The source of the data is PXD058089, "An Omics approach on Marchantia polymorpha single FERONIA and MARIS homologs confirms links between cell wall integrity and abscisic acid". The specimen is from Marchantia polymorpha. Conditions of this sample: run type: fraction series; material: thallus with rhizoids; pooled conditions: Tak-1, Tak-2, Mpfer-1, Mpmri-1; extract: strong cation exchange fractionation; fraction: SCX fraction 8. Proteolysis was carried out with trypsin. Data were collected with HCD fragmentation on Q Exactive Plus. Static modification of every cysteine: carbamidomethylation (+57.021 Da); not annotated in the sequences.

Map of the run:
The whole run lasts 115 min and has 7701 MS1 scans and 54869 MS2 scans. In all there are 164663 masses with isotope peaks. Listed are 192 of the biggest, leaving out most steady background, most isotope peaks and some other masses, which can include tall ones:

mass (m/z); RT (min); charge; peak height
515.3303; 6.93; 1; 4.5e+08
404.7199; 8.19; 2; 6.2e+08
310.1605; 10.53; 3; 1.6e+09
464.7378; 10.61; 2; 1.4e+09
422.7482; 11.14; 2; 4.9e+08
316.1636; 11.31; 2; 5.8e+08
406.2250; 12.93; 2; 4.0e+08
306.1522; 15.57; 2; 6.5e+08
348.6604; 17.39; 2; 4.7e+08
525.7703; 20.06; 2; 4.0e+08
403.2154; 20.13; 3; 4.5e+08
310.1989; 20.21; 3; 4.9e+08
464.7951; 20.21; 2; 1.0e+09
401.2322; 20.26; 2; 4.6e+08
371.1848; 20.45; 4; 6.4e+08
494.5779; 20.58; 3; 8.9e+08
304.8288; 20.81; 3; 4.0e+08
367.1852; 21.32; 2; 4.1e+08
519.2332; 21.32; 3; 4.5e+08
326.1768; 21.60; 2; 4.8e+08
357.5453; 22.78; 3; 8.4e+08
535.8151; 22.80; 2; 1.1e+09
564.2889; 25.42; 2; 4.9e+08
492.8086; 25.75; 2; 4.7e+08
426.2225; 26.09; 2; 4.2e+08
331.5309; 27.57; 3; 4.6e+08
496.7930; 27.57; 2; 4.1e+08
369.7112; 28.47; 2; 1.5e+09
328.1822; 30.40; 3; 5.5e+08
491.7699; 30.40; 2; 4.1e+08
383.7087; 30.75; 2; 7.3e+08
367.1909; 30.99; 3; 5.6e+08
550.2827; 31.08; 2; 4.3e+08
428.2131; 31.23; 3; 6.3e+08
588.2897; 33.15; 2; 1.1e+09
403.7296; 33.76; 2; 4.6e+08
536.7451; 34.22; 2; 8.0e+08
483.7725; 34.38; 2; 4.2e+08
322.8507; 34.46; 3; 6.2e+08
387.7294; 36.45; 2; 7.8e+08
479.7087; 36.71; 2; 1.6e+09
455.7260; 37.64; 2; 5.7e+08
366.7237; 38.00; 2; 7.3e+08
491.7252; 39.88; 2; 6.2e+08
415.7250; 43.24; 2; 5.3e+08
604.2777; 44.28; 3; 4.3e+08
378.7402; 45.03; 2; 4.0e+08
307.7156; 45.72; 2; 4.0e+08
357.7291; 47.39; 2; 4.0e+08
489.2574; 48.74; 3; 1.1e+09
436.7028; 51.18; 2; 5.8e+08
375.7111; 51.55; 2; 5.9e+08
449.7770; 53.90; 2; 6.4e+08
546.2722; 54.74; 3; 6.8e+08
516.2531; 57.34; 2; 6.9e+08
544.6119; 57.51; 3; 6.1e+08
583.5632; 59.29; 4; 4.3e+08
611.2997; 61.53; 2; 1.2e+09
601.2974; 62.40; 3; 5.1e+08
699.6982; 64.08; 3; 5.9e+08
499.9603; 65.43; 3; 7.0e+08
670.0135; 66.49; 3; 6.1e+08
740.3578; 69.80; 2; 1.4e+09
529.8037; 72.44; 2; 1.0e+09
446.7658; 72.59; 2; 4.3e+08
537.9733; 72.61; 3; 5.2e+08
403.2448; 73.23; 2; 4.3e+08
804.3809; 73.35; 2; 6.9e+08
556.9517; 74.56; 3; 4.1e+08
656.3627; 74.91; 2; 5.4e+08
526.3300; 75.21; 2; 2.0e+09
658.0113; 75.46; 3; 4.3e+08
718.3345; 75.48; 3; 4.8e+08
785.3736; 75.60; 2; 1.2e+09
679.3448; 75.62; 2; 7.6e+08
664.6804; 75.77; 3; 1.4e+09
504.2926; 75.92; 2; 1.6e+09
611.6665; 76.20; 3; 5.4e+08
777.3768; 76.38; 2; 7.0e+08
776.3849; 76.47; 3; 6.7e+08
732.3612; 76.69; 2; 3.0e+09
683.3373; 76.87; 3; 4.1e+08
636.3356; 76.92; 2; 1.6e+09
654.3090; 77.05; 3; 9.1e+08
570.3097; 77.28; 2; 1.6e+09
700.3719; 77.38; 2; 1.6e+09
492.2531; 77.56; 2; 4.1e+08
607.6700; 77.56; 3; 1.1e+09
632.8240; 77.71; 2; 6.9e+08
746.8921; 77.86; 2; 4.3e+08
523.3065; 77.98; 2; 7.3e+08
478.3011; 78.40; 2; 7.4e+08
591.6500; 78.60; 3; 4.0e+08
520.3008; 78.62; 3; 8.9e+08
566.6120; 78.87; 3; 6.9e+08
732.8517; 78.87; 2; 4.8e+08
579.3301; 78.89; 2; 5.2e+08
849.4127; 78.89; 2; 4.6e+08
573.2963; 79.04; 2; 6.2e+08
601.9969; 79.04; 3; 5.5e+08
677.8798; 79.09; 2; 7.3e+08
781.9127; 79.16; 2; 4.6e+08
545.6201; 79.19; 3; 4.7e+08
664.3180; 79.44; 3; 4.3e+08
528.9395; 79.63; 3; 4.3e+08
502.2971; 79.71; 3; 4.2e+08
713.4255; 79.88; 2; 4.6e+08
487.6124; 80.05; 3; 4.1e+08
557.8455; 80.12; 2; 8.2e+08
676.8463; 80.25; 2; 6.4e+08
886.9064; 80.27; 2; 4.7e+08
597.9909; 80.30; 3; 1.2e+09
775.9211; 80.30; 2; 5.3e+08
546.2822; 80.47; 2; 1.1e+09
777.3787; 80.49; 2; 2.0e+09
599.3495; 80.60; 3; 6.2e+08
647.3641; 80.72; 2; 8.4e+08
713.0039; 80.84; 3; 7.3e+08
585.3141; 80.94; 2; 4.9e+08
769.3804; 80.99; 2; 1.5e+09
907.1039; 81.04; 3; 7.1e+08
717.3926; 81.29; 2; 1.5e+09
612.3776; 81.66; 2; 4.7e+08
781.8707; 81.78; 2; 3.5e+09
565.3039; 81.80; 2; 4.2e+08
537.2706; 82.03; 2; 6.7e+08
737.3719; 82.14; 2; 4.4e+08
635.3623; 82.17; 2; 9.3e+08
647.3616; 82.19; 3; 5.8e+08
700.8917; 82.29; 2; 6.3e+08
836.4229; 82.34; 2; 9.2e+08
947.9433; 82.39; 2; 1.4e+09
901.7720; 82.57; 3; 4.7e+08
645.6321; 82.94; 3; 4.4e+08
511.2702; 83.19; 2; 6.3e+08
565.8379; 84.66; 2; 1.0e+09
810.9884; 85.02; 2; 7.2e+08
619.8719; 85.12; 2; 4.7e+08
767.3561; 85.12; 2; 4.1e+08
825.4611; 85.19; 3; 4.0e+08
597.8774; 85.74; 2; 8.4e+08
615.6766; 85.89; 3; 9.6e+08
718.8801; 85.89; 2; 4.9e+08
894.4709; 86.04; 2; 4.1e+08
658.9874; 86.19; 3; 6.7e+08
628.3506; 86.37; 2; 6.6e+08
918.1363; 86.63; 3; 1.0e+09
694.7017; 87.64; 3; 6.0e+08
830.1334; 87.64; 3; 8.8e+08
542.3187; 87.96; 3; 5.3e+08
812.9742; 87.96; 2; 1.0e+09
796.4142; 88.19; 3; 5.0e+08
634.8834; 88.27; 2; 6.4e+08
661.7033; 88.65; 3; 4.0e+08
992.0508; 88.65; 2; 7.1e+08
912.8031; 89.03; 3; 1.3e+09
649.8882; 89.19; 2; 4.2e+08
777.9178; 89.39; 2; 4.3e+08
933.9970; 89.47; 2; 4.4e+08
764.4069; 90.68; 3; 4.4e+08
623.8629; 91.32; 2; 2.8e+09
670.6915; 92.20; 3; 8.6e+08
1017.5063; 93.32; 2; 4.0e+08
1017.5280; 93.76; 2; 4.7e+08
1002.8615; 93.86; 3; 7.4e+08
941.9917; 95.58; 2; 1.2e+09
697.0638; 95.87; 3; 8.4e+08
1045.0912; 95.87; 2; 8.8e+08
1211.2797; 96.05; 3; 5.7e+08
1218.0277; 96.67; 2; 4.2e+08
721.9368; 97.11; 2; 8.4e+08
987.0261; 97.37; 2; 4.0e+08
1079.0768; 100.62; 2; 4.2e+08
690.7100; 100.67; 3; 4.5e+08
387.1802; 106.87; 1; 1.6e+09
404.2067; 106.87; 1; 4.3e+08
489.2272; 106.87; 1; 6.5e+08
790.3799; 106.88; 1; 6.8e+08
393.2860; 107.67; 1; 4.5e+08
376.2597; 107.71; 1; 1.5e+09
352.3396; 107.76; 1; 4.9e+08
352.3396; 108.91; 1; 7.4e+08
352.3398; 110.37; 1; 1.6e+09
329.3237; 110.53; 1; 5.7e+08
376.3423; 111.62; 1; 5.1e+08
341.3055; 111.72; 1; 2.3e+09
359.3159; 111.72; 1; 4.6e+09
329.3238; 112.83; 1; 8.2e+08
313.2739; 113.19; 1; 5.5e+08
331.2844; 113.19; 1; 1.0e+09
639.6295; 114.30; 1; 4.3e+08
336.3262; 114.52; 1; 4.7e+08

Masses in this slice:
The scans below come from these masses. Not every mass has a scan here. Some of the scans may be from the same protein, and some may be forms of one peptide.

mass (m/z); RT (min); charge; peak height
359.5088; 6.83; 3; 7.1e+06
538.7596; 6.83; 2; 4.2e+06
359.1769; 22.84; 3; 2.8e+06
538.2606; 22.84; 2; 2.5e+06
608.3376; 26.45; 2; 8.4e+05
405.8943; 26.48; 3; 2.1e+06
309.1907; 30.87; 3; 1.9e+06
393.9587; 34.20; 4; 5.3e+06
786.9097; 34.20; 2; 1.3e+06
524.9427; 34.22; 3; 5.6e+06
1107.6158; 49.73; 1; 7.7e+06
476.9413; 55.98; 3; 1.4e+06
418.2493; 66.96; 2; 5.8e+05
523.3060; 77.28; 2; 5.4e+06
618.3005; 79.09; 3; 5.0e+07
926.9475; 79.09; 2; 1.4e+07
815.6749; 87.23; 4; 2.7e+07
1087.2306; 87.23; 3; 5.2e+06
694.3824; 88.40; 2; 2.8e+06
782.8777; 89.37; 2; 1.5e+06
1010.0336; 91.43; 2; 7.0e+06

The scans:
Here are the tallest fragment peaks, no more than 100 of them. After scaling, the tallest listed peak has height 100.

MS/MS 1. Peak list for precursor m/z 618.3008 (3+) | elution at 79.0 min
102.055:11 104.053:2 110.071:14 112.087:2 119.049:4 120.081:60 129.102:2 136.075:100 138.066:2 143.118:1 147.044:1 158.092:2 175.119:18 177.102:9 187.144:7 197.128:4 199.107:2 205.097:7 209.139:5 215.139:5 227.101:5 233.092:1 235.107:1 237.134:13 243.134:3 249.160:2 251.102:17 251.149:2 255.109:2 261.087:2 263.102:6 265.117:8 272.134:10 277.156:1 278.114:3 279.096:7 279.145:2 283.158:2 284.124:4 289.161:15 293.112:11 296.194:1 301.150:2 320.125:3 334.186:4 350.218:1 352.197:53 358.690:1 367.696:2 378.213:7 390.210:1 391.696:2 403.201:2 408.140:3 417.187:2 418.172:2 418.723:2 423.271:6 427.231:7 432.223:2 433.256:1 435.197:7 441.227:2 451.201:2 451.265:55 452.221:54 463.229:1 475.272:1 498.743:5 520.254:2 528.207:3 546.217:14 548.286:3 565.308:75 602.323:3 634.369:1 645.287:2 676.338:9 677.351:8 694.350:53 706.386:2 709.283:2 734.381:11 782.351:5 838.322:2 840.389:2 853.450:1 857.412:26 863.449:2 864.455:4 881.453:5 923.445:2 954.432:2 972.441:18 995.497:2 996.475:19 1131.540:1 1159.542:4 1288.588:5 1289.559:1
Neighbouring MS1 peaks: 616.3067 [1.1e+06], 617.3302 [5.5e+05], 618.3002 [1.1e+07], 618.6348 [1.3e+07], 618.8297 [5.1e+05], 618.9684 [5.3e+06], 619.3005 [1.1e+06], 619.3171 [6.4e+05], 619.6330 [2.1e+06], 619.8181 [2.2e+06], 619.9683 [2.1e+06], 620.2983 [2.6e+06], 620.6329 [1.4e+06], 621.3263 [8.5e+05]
Candidate peptides:
- TIHVPEGFDYELYNR: very strong, 99%
Explained peaks:
175.119: y1
289.161: y2
452.221: y3
565.308: y4
283.158: y4++
694.350: y5
857.412: y6
972.441: y7
215.139: b2
352.197: b3
451.265: b4
734.381: b7
367.696: b7++
881.453: b8
441.227: b8++
996.475: b9
498.743: b9++
1159.542: b10
1288.588: b11
158.092: y1-NH3
272.134: y2-NH3
435.197: y3-NH3
548.286: y4-NH3
676.338: y5-H2O
840.389: y6-NH3
954.432: y7-H2O
197.128: b2-H2O
334.186: b3-H2O
433.256: b4-H2O
358.690: b7-H2O++
432.223: b8-H2O++
187.144: a2
423.271: a4
706.386: a7
853.450: a8
1131.540: a10
177.102: internal GF-CO
199.107: internal PE-CO
205.097: internal GF
209.139: internal HV-CO
227.101: internal PE
235.107: internal FD-CO
237.134: internal HV
243.134: internal EL
249.160: internal LY-CO
251.102: internal DY-CO
251.149: internal IH
263.102: internal FD
265.117: internal YE-CO
277.156: internal LY
278.114: internal YN
279.096: internal DY
284.124: internal PEG
293.112: internal YE
320.125: internal GFD
350.218: internal IHV
408.140: internal DYE
463.229: internal HVPE
546.217: internal PEGFD
709.283: internal PEGFDY
102.055: Imm-E
110.071: Imm-H
112.087: Imm-R-NH3
120.081: Imm-F
136.075: Imm-Y

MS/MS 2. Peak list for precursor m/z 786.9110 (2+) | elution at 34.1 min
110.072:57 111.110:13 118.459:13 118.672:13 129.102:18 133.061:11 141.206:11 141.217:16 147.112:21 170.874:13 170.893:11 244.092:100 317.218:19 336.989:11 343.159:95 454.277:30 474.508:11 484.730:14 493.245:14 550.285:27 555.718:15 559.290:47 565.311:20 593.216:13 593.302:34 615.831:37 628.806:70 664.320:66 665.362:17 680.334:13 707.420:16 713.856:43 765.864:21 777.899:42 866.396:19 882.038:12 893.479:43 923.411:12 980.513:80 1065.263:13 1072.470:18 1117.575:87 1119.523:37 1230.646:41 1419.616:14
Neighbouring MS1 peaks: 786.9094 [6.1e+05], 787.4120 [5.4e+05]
Candidate peptides:
- DQVLHSGEGPVHAVK: very strong, 99%
Explained peaks:
147.112: y1
317.218: y3
454.277: y4
707.420: y7
893.479: y9
980.513: y10
1117.575: y11
559.290: y11++
1230.646: y12
615.831: y12++
665.362: y13++
244.092: b2
343.159: b3
593.302: b5
680.334: b6
866.396: b8
923.411: b9
628.806: b12++
664.320: b13++
713.856: b14++
129.102: y1-H2O
550.285: y11-H2O++
565.311: a5
777.899: parent-H2O++
110.072: Imm-H

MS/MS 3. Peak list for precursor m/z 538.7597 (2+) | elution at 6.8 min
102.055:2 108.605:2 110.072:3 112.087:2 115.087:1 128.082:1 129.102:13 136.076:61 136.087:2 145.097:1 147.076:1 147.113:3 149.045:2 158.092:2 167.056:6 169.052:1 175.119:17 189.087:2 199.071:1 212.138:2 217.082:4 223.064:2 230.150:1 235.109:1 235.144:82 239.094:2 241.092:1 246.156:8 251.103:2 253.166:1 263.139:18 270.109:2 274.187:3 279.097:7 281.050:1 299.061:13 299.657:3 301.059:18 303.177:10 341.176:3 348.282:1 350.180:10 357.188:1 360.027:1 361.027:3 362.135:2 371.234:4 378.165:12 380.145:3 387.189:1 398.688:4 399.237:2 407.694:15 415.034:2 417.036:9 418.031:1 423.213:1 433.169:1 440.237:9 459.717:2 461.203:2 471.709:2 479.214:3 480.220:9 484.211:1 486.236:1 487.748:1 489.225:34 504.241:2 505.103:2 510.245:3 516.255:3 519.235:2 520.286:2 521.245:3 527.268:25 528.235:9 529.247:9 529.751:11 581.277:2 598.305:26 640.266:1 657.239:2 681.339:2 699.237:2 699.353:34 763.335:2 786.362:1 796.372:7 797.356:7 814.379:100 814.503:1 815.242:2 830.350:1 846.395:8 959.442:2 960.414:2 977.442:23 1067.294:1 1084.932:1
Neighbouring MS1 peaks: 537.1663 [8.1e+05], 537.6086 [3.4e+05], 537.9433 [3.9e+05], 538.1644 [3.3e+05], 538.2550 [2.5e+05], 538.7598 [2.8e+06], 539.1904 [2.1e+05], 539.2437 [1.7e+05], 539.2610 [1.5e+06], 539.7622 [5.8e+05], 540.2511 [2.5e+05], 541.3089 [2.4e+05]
Candidate peptides:
- VYDTASHQR: very strong, 99%
Explained peaks:
175.119: y1
303.177: y2
440.237: y3
527.268: y4
598.305: y5
299.657: y5++
699.353: y6
350.180: y6++
814.379: y7
407.694: y7++
977.442: y8
489.225: y8++
263.139: b2
378.165: b3
479.214: b4
158.092: y1-NH3
423.213: y3-NH3
510.245: y4-NH3
581.277: y5-NH3
681.339: y6-H2O
341.176: y6-H2O++
796.372: y7-H2O
797.356: y7-NH3
398.688: y7-H2O++
960.414: y8-NH3
480.220: y8-H2O++
461.203: b4-H2O
235.144: a2
529.751: parent-H2O++
189.087: internal DT-CO
199.071: internal DT-H2O
217.082: internal DT
251.103: internal YD-CO
279.097: internal YD
362.135: internal YDT-H2O
380.145: internal YDT
110.072: Imm-H
112.087: Imm-R-NH3
136.076: Imm-Y

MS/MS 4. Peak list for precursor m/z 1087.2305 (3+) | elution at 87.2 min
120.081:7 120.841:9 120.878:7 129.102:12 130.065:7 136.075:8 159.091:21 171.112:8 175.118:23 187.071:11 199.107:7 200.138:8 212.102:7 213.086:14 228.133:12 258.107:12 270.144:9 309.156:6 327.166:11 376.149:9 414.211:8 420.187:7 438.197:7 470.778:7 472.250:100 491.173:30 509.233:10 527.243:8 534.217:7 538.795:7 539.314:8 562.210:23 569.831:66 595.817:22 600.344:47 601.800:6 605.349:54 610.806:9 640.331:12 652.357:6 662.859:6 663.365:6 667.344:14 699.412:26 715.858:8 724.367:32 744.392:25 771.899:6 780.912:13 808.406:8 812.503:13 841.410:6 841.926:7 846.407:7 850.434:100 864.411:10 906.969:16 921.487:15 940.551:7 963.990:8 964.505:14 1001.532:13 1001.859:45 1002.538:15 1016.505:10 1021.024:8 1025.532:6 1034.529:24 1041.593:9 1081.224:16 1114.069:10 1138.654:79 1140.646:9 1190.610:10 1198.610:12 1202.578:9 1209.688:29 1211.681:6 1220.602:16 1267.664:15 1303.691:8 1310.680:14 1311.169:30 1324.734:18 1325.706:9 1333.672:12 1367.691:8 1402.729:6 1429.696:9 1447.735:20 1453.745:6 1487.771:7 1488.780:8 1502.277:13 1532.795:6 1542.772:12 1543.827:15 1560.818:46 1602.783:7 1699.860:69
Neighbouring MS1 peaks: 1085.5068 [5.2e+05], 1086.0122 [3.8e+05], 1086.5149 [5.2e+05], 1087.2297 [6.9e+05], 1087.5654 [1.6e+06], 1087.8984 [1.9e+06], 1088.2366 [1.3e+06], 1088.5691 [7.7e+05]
Candidate peptides:
- EGAPTAISHGLWLNIPDYDAPTQLVKPAER: very strong, 99%
Explained peaks:
175.118: y1
472.250: y4
600.344: y5
699.412: y6
812.503: y7
940.551: y8
470.778: y8++
1041.593: y9
1138.654: y10
569.831: y10++
1209.688: y11
605.349: y11++
1324.734: y12
662.859: y12++
1487.771: y13
744.392: y13++
1602.783: y14
1699.860: y15
850.434: y15++
906.969: y16++
963.990: y17++
1310.680: y23++
1402.729: y25++
1001.532: y27+++
187.071: b2
258.107: b3
527.243: b6
640.331: b7
864.411: b9
1034.529: b11
1220.602: b12
610.806: b12++
1333.672: b13
667.344: b13++
1447.735: b14
724.367: b14++
1560.818: b15
780.912: b15++
841.926: y15-NH3++
438.197: b5-H2O
509.233: b6-H2O
846.407: b9-H2O
1016.505: b11-H2O
1202.578: b12-H2O
601.800: b12-H2O++
1429.696: b14-H2O
715.858: b14-NH3++
771.899: b15-H2O++
1081.224: parent-H2O+++
171.112: internal GL
199.107: internal PT
200.138: internal LN-CO
213.086: internal PD
228.133: internal LN
270.144: internal APT
309.156: internal PTQ-H2O
327.166: internal PTQ
376.149: internal PDY
414.211: internal WLN
491.173: internal PDYD
539.314: internal PTQLV
562.210: internal PDYDA
136.075: Imm-Y
159.091: Imm-W
663.365: y12++ isotope
1001.859: y27+++ isotope
1488.780: y13 isotope

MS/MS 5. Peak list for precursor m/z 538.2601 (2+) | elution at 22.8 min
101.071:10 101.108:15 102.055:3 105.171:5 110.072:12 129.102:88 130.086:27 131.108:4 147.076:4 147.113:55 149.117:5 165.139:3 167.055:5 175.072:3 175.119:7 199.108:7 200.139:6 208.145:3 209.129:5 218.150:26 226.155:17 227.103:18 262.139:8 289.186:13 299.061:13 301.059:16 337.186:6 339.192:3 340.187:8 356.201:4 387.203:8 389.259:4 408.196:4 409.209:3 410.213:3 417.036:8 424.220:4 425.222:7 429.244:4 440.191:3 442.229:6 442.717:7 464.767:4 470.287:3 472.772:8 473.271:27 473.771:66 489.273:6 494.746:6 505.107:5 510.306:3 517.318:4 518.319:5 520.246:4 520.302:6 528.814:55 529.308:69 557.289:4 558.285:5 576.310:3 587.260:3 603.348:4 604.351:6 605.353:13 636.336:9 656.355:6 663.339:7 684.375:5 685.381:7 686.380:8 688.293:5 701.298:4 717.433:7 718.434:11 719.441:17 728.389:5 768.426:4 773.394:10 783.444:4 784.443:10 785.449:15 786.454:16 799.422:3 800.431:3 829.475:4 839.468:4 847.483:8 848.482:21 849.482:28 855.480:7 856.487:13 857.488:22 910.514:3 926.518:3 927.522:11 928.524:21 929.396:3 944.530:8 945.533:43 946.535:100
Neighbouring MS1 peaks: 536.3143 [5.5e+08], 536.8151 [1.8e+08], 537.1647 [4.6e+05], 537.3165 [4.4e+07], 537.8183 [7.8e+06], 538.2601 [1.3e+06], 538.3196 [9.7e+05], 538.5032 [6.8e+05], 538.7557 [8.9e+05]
Candidate peptides:
- SSQHFNLDK: strong, 90%
Explained peaks:
147.113: y1
262.139: y2
489.273: y4
636.336: y5
773.394: y6
387.203: y6++
494.746: y8++
175.072: b2
440.191: b4
587.260: b5
701.298: b6
929.396: b8
129.102: y1-H2O
130.086: y1-NH3
442.229: y7-H2O++
442.717: y7-NH3++
147.076: a2
101.071: Imm-Q
101.108: Imm-K
110.072: Imm-H

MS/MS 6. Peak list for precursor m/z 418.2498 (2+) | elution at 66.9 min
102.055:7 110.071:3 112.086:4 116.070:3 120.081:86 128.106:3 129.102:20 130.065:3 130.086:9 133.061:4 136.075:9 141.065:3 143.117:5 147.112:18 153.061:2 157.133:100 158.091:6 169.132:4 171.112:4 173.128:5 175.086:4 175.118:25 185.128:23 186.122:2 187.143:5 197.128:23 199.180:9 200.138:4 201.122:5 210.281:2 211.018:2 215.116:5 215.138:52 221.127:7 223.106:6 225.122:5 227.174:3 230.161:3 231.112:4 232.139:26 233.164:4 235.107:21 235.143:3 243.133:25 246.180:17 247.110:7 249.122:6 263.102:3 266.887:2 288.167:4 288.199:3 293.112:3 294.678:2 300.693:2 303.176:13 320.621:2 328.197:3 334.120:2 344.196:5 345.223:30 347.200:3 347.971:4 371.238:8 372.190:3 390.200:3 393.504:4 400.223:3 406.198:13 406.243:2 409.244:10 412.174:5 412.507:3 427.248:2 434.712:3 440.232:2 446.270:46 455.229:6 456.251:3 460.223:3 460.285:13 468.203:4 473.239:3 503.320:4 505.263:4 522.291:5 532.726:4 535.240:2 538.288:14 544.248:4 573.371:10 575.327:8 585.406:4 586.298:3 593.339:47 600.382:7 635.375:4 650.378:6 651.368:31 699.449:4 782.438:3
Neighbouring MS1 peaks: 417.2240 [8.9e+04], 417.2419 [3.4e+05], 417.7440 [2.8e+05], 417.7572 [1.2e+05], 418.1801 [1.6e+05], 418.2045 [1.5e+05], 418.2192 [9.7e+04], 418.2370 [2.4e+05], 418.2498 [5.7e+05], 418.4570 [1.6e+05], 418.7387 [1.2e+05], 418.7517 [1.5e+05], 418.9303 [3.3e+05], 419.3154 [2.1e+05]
Candidate peptides: unidentified

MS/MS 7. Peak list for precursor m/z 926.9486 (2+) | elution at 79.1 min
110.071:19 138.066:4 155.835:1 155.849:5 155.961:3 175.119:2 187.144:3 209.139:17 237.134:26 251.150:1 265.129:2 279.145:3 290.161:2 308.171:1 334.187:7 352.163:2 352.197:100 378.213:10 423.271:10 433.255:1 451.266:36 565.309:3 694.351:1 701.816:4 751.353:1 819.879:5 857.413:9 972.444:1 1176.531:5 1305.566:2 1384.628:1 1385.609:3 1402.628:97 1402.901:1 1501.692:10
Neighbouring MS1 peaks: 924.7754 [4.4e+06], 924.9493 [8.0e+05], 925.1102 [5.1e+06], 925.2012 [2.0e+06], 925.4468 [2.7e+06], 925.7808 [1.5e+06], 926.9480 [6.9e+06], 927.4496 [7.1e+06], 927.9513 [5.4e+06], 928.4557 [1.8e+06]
Same neutral mass as scan 1, at another charge and at about the same time. The peaks in common include that scan's b3, b4, y1, y4, y5, y6 and y7.
Candidate peptides:
- TIHVPEGFDYELYNR: very strong, 99%
Explained peaks:
175.119: y1
565.309: y4
694.351: y5
857.413: y6
972.444: y7
1176.531: y9
1305.566: y10
1402.628: y11
701.816: y11++
1501.692: y12
751.353: y12++
819.879: y13++
352.197: b3
451.266: b4
1385.609: y11-NH3
334.187: b3-H2O
433.255: b4-H2O
187.144: a2
423.271: a4
209.139: internal HV-CO
237.134: internal HV
251.150: internal IH
110.071: Imm-H

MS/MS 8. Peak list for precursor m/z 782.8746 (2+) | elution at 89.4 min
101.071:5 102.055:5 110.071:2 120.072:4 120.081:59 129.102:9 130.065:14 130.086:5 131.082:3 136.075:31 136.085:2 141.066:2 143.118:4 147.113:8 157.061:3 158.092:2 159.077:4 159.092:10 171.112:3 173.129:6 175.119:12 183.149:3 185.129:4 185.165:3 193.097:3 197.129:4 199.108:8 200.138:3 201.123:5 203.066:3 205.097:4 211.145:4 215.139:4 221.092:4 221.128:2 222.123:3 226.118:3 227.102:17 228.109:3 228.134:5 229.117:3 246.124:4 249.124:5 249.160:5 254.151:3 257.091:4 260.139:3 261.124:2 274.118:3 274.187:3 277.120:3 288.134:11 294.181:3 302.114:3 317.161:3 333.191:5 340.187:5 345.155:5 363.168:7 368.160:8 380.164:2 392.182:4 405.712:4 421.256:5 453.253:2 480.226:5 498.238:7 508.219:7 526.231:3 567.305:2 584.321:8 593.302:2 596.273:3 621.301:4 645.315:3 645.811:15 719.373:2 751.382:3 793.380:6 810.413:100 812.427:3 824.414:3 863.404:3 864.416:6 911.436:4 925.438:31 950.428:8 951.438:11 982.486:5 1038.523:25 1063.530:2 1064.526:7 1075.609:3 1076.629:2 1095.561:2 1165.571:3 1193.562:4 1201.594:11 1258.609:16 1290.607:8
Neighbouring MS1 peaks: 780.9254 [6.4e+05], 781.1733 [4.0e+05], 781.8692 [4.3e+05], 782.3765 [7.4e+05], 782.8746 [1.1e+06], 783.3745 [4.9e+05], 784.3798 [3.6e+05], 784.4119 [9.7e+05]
Candidate peptides:
- GTFGYLDPEYFVR via the M+1 peak: strong, 90%
Explained peaks:
175.119: y1
274.187: y2
421.256: y3
584.321: y4
810.413: y6
405.712: y6++
925.438: y7
1038.523: y8
1201.594: y9
1258.609: y10
159.077: b2
363.168: b4
526.231: b5
158.092: y1-NH3
793.380: y6-NH3
141.066: b2-H2O
288.134: b3-H2O
345.155: b4-H2O
508.219: b5-H2O
621.301: b6-H2O
131.082: a2
498.238: a5
193.097: internal GY-CO
199.108: internal PE-CO
201.123: internal LD-CO
205.097: internal FG
221.092: internal GY
221.128: internal TF-CO
227.102: internal PE
229.117: internal LD
249.124: internal TF
368.160: internal FGY
392.182: internal YLD
102.055: Imm-E
120.081: Imm-F
136.075: Imm-Y

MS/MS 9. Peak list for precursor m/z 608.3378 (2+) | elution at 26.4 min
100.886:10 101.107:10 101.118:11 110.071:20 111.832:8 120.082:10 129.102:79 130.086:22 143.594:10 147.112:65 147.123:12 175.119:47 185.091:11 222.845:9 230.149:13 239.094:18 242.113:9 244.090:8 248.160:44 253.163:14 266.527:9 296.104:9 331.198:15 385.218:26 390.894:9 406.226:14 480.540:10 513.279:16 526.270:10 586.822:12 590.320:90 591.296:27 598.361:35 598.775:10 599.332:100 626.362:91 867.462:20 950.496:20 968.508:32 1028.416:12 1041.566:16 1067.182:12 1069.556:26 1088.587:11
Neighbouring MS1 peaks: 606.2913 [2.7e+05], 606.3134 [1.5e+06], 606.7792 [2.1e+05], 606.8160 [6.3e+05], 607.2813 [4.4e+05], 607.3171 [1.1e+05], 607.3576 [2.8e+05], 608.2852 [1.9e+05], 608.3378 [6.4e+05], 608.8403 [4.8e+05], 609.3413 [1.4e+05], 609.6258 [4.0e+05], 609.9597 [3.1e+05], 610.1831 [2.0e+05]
Candidate peptides:
- LRDQIPSGTTK: very strong, 99%
Explained peaks:
147.112: y1
248.160: y2
406.226: y4
590.320: y6
385.218: b3
513.279: b4
626.362: b5
867.462: b8
968.508: b9
1069.556: b10
129.102: y1-H2O
130.086: y1-NH3
230.149: y2-H2O
331.198: y3-H2O
253.163: b2-NH3
950.496: b9-H2O
526.270: b10-H2O++
598.361: a5
1041.566: a10
599.332: parent-H2O++
185.091: internal PS
242.113: internal PSG
244.090: internal DQ
101.107: Imm-K

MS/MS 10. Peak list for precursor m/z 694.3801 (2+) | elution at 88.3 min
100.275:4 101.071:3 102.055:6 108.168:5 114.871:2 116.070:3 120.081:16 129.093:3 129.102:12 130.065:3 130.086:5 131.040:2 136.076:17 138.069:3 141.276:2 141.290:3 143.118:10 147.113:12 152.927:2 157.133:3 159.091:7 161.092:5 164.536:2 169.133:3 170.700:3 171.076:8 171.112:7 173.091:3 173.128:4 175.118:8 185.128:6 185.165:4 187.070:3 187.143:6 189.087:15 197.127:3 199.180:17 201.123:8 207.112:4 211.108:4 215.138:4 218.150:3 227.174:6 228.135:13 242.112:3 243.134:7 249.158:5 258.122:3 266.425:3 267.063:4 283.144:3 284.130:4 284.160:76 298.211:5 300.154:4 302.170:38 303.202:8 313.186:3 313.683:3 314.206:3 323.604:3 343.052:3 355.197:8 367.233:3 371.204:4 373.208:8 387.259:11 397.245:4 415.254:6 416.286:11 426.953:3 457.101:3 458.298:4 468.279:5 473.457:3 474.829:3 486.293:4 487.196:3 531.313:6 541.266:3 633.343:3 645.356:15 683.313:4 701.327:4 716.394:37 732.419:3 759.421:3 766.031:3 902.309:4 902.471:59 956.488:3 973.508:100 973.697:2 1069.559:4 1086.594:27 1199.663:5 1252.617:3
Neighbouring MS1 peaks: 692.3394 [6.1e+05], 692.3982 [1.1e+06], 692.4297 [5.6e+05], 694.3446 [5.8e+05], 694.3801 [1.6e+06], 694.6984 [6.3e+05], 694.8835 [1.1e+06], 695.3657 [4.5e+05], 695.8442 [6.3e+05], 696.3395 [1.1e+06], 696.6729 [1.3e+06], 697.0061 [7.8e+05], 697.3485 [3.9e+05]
Candidate peptides:
- TSLIAWANDLGVK: very strong, 99%
Explained peaks:
147.113: y1
303.202: y3
416.286: y4
531.313: y5
645.356: y6
716.394: y7
902.471: y8
973.508: y9
1086.594: y10
189.087: b2
302.170: b3
415.254: b4
486.293: b5
129.102: y1-H2O
130.086: y1-NH3
956.488: y9-NH3
1069.559: y10-NH3
171.076: b2-H2O
284.160: b3-H2O
397.245: b4-H2O
468.279: b5-H2O
161.092: a2
387.259: a4
458.298: a5
143.118: internal LG-CO
157.133: internal IA-CO
171.112: internal LG
173.128: internal SL-CO
185.128: internal IA
199.180: internal LI-CO
201.123: internal SL
227.174: internal LI
258.122: internal AW
298.211: internal LIA
314.206: internal SLI
487.196: internal WAND
159.091: Imm-W

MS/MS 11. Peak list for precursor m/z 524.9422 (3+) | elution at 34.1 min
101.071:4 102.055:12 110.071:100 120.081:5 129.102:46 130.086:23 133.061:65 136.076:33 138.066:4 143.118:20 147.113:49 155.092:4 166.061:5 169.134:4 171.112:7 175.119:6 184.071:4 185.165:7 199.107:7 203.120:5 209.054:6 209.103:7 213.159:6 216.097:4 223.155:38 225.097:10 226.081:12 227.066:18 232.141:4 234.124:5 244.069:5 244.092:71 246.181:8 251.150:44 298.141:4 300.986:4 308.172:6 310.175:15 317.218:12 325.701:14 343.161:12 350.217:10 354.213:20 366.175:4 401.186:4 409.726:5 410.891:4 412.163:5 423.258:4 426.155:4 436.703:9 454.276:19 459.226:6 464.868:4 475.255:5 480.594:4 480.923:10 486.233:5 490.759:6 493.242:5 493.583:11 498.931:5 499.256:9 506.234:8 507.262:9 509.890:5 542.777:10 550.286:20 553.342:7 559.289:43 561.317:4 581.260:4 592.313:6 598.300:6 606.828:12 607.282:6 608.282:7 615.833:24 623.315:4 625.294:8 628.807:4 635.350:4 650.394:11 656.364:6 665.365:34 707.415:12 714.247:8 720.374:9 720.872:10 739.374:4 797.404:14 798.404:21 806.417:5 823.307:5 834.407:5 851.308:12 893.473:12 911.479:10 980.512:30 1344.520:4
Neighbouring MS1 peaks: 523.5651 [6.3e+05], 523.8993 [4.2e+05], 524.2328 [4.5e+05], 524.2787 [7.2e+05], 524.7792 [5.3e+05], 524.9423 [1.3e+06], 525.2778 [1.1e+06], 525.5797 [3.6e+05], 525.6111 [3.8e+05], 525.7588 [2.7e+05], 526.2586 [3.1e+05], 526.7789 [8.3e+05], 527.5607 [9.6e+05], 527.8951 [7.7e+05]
The same neutral mass as scan 2, in a different charge state and at about the same time. Recurring here: scan 2's y3, y4, y7, y9, y10, y11++, y12++ and y13++.
Candidate peptides:
- DQVLHSGEGPVHAVK: very strong, 99%
Explained peaks:
147.113: y1
246.181: y2
317.218: y3
454.276: y4
553.342: y5
650.394: y6
325.701: y6++
707.415: y7
354.213: y7++
893.473: y9
980.512: y10
490.759: y10++
559.289: y11++
615.833: y12++
410.891: y12+++
665.365: y13++
244.092: b2
343.161: b3
628.807: b12++
129.102: y1-H2O
130.086: y1-NH3
409.726: y8-H2O++
550.286: y11-H2O++
606.828: y12-H2O++
656.364: y13-H2O++
720.872: y14-NH3++
226.081: b2-H2O
227.066: b2-NH3
216.097: a2
143.118: internal AV-CO
171.112: internal AV
185.165: internal VL-CO
209.103: internal HA
213.159: internal VL
223.155: internal LH-CO
225.097: internal HS
251.150: internal LH
308.172: internal VHA
350.217: internal VLH
101.071: Imm-Q
102.055: Imm-E
110.071: Imm-H

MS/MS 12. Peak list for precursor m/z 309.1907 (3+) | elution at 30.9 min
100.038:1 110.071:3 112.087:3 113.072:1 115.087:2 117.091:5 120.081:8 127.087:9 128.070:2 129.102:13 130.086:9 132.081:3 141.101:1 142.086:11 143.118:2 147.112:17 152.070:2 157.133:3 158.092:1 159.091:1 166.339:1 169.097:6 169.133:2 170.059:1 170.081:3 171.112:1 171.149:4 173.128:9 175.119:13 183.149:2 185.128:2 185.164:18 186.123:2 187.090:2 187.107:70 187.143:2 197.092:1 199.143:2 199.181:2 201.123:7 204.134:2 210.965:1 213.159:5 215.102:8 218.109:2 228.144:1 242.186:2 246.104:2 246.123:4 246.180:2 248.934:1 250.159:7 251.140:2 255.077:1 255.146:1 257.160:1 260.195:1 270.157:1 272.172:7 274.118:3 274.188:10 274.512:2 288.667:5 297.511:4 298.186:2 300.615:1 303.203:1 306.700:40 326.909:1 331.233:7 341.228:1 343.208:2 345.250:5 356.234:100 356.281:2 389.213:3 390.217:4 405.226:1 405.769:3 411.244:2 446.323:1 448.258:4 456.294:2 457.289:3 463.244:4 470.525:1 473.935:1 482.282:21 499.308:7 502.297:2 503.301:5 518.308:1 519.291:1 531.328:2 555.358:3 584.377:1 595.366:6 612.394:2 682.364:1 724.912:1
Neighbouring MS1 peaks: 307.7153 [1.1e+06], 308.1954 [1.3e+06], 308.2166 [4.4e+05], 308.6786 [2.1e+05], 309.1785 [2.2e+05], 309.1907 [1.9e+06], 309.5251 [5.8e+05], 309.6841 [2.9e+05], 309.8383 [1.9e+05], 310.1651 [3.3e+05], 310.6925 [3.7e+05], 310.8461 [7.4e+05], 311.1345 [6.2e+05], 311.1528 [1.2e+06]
Candidate peptides:
- DVVIARPR: very strong, 99%
Explained peaks:
175.119: y1
272.172: y2
499.308: y4
250.159: y4++
612.394: y5
306.700: y5++
356.234: y6++
405.769: y7++
215.102: b2
158.092: y1-NH3
255.146: y2-NH3
411.244: y3-NH3
482.282: y4-NH3
595.366: y5-NH3
298.186: y5-NH3++
197.092: b2-H2O
187.107: a2
157.133: internal IA-CO
171.149: internal VV-CO
185.128: internal IA
185.164: internal VI-CO
199.143: internal VV
213.159: internal VI
228.144: internal AR
341.228: internal IAR
112.087: Imm-R-NH3

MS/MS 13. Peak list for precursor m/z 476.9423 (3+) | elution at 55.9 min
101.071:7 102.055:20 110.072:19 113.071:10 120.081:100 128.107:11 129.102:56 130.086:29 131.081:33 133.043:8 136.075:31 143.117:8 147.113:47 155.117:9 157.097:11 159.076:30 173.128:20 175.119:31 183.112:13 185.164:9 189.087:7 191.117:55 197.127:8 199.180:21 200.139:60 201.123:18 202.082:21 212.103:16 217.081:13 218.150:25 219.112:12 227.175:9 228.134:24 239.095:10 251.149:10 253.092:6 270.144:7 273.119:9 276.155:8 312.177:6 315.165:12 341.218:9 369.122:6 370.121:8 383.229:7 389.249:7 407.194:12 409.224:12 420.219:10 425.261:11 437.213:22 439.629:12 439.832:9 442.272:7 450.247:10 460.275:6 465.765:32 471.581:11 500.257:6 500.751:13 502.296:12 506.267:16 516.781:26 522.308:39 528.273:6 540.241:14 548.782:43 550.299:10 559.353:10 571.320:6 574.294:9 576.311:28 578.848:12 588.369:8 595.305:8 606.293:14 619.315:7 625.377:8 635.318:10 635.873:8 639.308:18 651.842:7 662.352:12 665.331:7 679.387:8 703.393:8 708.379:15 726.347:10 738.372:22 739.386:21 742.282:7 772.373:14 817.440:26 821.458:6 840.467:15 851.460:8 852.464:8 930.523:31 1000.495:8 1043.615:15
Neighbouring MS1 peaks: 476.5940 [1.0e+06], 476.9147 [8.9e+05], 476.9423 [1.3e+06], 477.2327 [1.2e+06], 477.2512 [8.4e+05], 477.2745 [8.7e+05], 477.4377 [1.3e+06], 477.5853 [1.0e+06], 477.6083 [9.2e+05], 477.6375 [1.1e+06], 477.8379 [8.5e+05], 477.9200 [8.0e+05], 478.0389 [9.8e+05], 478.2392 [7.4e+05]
Candidate peptides:
- ASNILLNDKLEAK: very strong, 99%
Explained peaks:
147.113: y1
218.150: y2
460.275: y4
588.369: y5
703.393: y6
817.440: y7
409.224: y7++
930.523: y8
465.765: y8++
1043.615: y9
522.308: y9++
578.848: y10++
635.873: y11++
679.387: y12++
159.076: b2
273.119: b3
129.102: y1-H2O
130.086: y1-NH3
200.139: y2-H2O
201.123: y2-NH3
131.081: a2
315.165: internal SNI
341.218: internal NIL
102.055: Imm-E
Probably mixed in: VTDLCTNSILHR (3+, m/z 476.91): y1 175.119, y2 312.177, y3 425.261, y5 625.377, y7 840.467, y8 1000.495

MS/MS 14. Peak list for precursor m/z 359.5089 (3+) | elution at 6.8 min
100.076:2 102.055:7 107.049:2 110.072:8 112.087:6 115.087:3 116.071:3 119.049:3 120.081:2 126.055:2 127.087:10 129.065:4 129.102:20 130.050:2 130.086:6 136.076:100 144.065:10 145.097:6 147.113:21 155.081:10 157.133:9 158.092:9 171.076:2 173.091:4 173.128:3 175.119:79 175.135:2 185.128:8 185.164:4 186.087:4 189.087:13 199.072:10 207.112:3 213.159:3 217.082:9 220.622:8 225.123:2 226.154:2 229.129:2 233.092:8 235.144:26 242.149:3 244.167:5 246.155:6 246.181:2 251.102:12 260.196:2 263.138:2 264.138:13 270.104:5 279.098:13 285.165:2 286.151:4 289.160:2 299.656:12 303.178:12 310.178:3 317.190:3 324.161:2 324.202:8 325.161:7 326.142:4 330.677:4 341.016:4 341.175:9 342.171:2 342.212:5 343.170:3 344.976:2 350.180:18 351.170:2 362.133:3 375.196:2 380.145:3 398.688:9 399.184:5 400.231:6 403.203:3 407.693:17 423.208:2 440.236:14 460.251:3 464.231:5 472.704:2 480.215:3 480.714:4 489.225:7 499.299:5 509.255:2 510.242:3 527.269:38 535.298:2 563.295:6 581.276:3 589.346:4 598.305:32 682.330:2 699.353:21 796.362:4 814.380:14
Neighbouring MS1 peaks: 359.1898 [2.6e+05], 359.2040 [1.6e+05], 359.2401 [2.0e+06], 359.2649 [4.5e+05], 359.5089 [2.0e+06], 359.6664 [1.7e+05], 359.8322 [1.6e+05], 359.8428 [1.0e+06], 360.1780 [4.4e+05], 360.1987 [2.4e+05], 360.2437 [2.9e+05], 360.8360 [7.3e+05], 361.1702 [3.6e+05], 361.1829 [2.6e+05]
Same neutral mass as scan 3, at another charge and at about the same time. Shared peaks include that scan's y4, y5, y5++, y6, y6++, y7, y7++ and y8++.
Candidate peptides:
- VYDTASHQR: very strong, 99%
Explained peaks:
175.119: y1
303.178: y2
440.236: y3
220.622: y3++
527.269: y4
264.138: y4++
598.305: y5
299.656: y5++
699.353: y6
350.180: y6++
814.380: y7
407.693: y7++
489.225: y8++
263.138: b2
158.092: y1-NH3
285.165: y2-H2O
286.151: y2-NH3
423.208: y3-NH3
509.255: y4-H2O
510.242: y4-NH3
581.276: y5-NH3
682.330: y6-NH3
341.175: y6-H2O++
796.362: y7-H2O
398.688: y7-H2O++
399.184: y7-NH3++
480.215: y8-H2O++
480.714: y8-NH3++
235.144: a2
145.097: internal TA-CO
155.081: internal TA-H2O
173.091: internal TA
189.087: internal DT-CO
199.072: internal DT-H2O
217.082: internal DT
251.102: internal YD-CO
279.098: internal YD
362.133: internal YDT-H2O
380.145: internal YDT
110.072: Imm-H
112.087: Imm-R-NH3
136.076: Imm-Y

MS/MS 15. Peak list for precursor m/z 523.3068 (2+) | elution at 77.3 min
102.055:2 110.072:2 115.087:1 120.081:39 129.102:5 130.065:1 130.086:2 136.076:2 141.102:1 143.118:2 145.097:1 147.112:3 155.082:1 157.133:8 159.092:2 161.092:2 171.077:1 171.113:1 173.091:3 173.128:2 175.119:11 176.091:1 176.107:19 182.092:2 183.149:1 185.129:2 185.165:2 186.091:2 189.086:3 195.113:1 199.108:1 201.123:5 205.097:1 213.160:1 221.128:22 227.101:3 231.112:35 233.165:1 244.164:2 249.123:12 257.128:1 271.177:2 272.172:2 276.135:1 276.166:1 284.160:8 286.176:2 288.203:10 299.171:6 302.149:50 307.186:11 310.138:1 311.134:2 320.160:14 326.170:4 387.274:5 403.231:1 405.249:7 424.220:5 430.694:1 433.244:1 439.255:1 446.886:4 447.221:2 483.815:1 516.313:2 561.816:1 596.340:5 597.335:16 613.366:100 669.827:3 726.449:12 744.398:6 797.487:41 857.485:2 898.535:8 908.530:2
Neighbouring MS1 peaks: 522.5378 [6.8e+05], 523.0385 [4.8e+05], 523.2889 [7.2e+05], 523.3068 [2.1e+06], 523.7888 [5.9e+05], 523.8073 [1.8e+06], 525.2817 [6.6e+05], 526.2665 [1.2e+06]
Candidate peptides:
- FTAIPEVLR: very strong, 99%
Explained peaks:
175.119: y1
288.203: y2
387.274: y3
516.313: y4
613.366: y5
307.186: y5++
726.449: y6
797.487: y7
898.535: y8
249.123: b2
320.160: b3
433.244: b4
271.177: y2-NH3
596.340: y5-NH3
231.112: b2-H2O
302.149: b3-H2O
221.128: a2
405.249: a4
145.097: internal TA-CO
155.082: internal TA-H2O
157.133: internal AI-CO
173.091: internal TA
185.129: internal AI
185.165: internal VL-CO
199.108: internal PE-CO
213.160: internal VL
227.101: internal PE
286.176: internal TAI
326.170: internal PEV
439.255: internal IPEV
102.055: Imm-E
120.081: Imm-F

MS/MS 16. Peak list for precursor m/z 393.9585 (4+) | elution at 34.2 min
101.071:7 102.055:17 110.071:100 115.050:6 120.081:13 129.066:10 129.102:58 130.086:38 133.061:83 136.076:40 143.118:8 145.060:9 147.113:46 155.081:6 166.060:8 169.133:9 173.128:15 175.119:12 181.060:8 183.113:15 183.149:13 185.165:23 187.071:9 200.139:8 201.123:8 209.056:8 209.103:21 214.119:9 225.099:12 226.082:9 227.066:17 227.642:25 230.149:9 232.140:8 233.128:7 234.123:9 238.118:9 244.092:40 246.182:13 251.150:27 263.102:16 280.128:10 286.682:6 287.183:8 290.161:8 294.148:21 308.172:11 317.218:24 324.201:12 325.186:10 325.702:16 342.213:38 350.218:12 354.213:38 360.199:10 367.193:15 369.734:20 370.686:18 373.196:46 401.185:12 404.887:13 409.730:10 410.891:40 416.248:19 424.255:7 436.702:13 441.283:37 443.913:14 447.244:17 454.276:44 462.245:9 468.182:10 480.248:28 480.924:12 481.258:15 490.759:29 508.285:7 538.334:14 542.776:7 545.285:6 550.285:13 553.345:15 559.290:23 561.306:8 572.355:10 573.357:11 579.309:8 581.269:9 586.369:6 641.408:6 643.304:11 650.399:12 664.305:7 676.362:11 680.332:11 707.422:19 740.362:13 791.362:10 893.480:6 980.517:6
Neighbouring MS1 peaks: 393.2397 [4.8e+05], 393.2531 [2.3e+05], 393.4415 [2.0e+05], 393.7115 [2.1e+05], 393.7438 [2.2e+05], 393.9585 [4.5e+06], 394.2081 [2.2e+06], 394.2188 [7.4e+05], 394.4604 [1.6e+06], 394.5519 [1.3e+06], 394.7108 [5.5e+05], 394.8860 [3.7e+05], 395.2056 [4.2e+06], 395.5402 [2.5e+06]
The same neutral mass as scan 11, in a different charge state and at about the same time. The peaks in common include scan 11's y6++, y7, y7++, y9, y10, y10++, y11++ and y12+++.
Candidate peptides:
- DQVLHSGEGPVHAVK: very strong, 99%
Explained peaks:
147.113: y1
246.182: y2
317.218: y3
454.276: y4
227.642: y4++
553.345: y5
650.399: y6
325.702: y6++
707.422: y7
354.213: y7++
893.480: y9
447.244: y9++
980.517: y10
490.759: y10++
559.290: y11++
373.196: y11+++
410.891: y12+++
443.913: y13+++
244.092: b2
680.332: b6
129.102: y1-H2O
130.086: y1-NH3
409.730: y8-H2O++
550.285: y11-H2O++
226.082: b2-H2O
227.066: b2-NH3
308.172: internal VHA
350.218: internal VLH
101.071: Imm-Q
102.055: Imm-E
110.071: Imm-H

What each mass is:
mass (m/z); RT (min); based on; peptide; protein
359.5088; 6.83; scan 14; VYDTASHQR; Vacuolar protein sorting-associated protein 41 homolog (A0AAF6BM62)
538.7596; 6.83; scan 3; VYDTASHQR; Vacuolar protein sorting-associated protein 41 homolog (A0AAF6BM62)
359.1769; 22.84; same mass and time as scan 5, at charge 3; SSQHFNLDK; Vacuolar protein sorting-associated protein 41 homolog (A0AAF6BM62)
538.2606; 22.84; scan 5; SSQHFNLDK; Vacuolar protein sorting-associated protein 41 homolog (A0AAF6BM62)
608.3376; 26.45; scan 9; LRDQIPSGTTK; Vacuolar protein sorting-associated protein 41 homolog (A0AAF6BM62)
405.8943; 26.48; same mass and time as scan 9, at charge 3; LRDQIPSGTTK; Vacuolar protein sorting-associated protein 41 homolog (A0AAF6BM62)
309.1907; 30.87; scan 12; DVVIARPR; Vacuolar protein sorting-associated protein 41 homolog (A0AAF6BM62)
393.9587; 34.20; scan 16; DQVLHSGEGPVHAVK; Vacuolar protein sorting-associated protein 41 homolog (A0AAF6BM62)
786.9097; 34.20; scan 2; DQVLHSGEGPVHAVK; Vacuolar protein sorting-associated protein 41 homolog (A0AAF6BM62)
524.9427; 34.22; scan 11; DQVLHSGEGPVHAVK; Vacuolar protein sorting-associated protein 41 homolog (A0AAF6BM62)
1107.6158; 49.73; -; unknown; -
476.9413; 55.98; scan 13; ASNILLNDKLEAK; Protein kinase domain-containing protein (A0A176WMV7)
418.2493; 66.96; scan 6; unknown; -
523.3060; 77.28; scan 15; FTAIPEVLR; Protein kinase domain-containing protein (A0A176WMV7)
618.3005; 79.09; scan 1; TIHVPEGFDYELYNR; a variant or close relative of UDP-arabinopyranose mutase (A0A176VXV8)
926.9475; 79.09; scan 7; TIHVPEGFDYELYNR; a variant or close relative of UDP-arabinopyranose mutase (A0A176VXV8)
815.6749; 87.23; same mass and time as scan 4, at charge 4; EGAPTAISHGLWLNIPDYDAPTQLVKPAER; a variant or close relative of UDP-arabinopyranose mutase (A0A176VXV8)
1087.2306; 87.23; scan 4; EGAPTAISHGLWLNIPDYDAPTQLVKPAER; a variant or close relative of UDP-arabinopyranose mutase (A0A176VXV8)
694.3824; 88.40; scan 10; TSLIAWANDLGVK; Vacuolar protein sorting-associated protein 41 homolog (A0AAF6BM62)
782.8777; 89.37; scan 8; GTFGYLDPEYFVR via the M+1 peak; Protein kinase domain-containing protein (A0A176WMV7)
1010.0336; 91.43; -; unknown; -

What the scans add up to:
- Scans 1, 4 and 7: 2 peptides of UDP-arabinopyranose mutase (AXG93_3217s1280, A0A176VXV8) or of its close relatives.
- Scans 2, 3, 5, 9, 10, 11, 12, 14 and 16: 6 peptides of Vacuolar protein sorting-associated protein 41 homolog (Mp_6g00750, A0AAF6BM62). These scans cover residues 178-192, 195-216, 411-418, 696-704 and 874-884 of its 1012 residues.
- Scans 8, 13 and 15: 3 peptides of Protein kinase domain-containing protein (AXG93_3472s1050, A0A176WMV7). These scans cover residues 474-482, 705-717 and 747-759 of its 913 residues.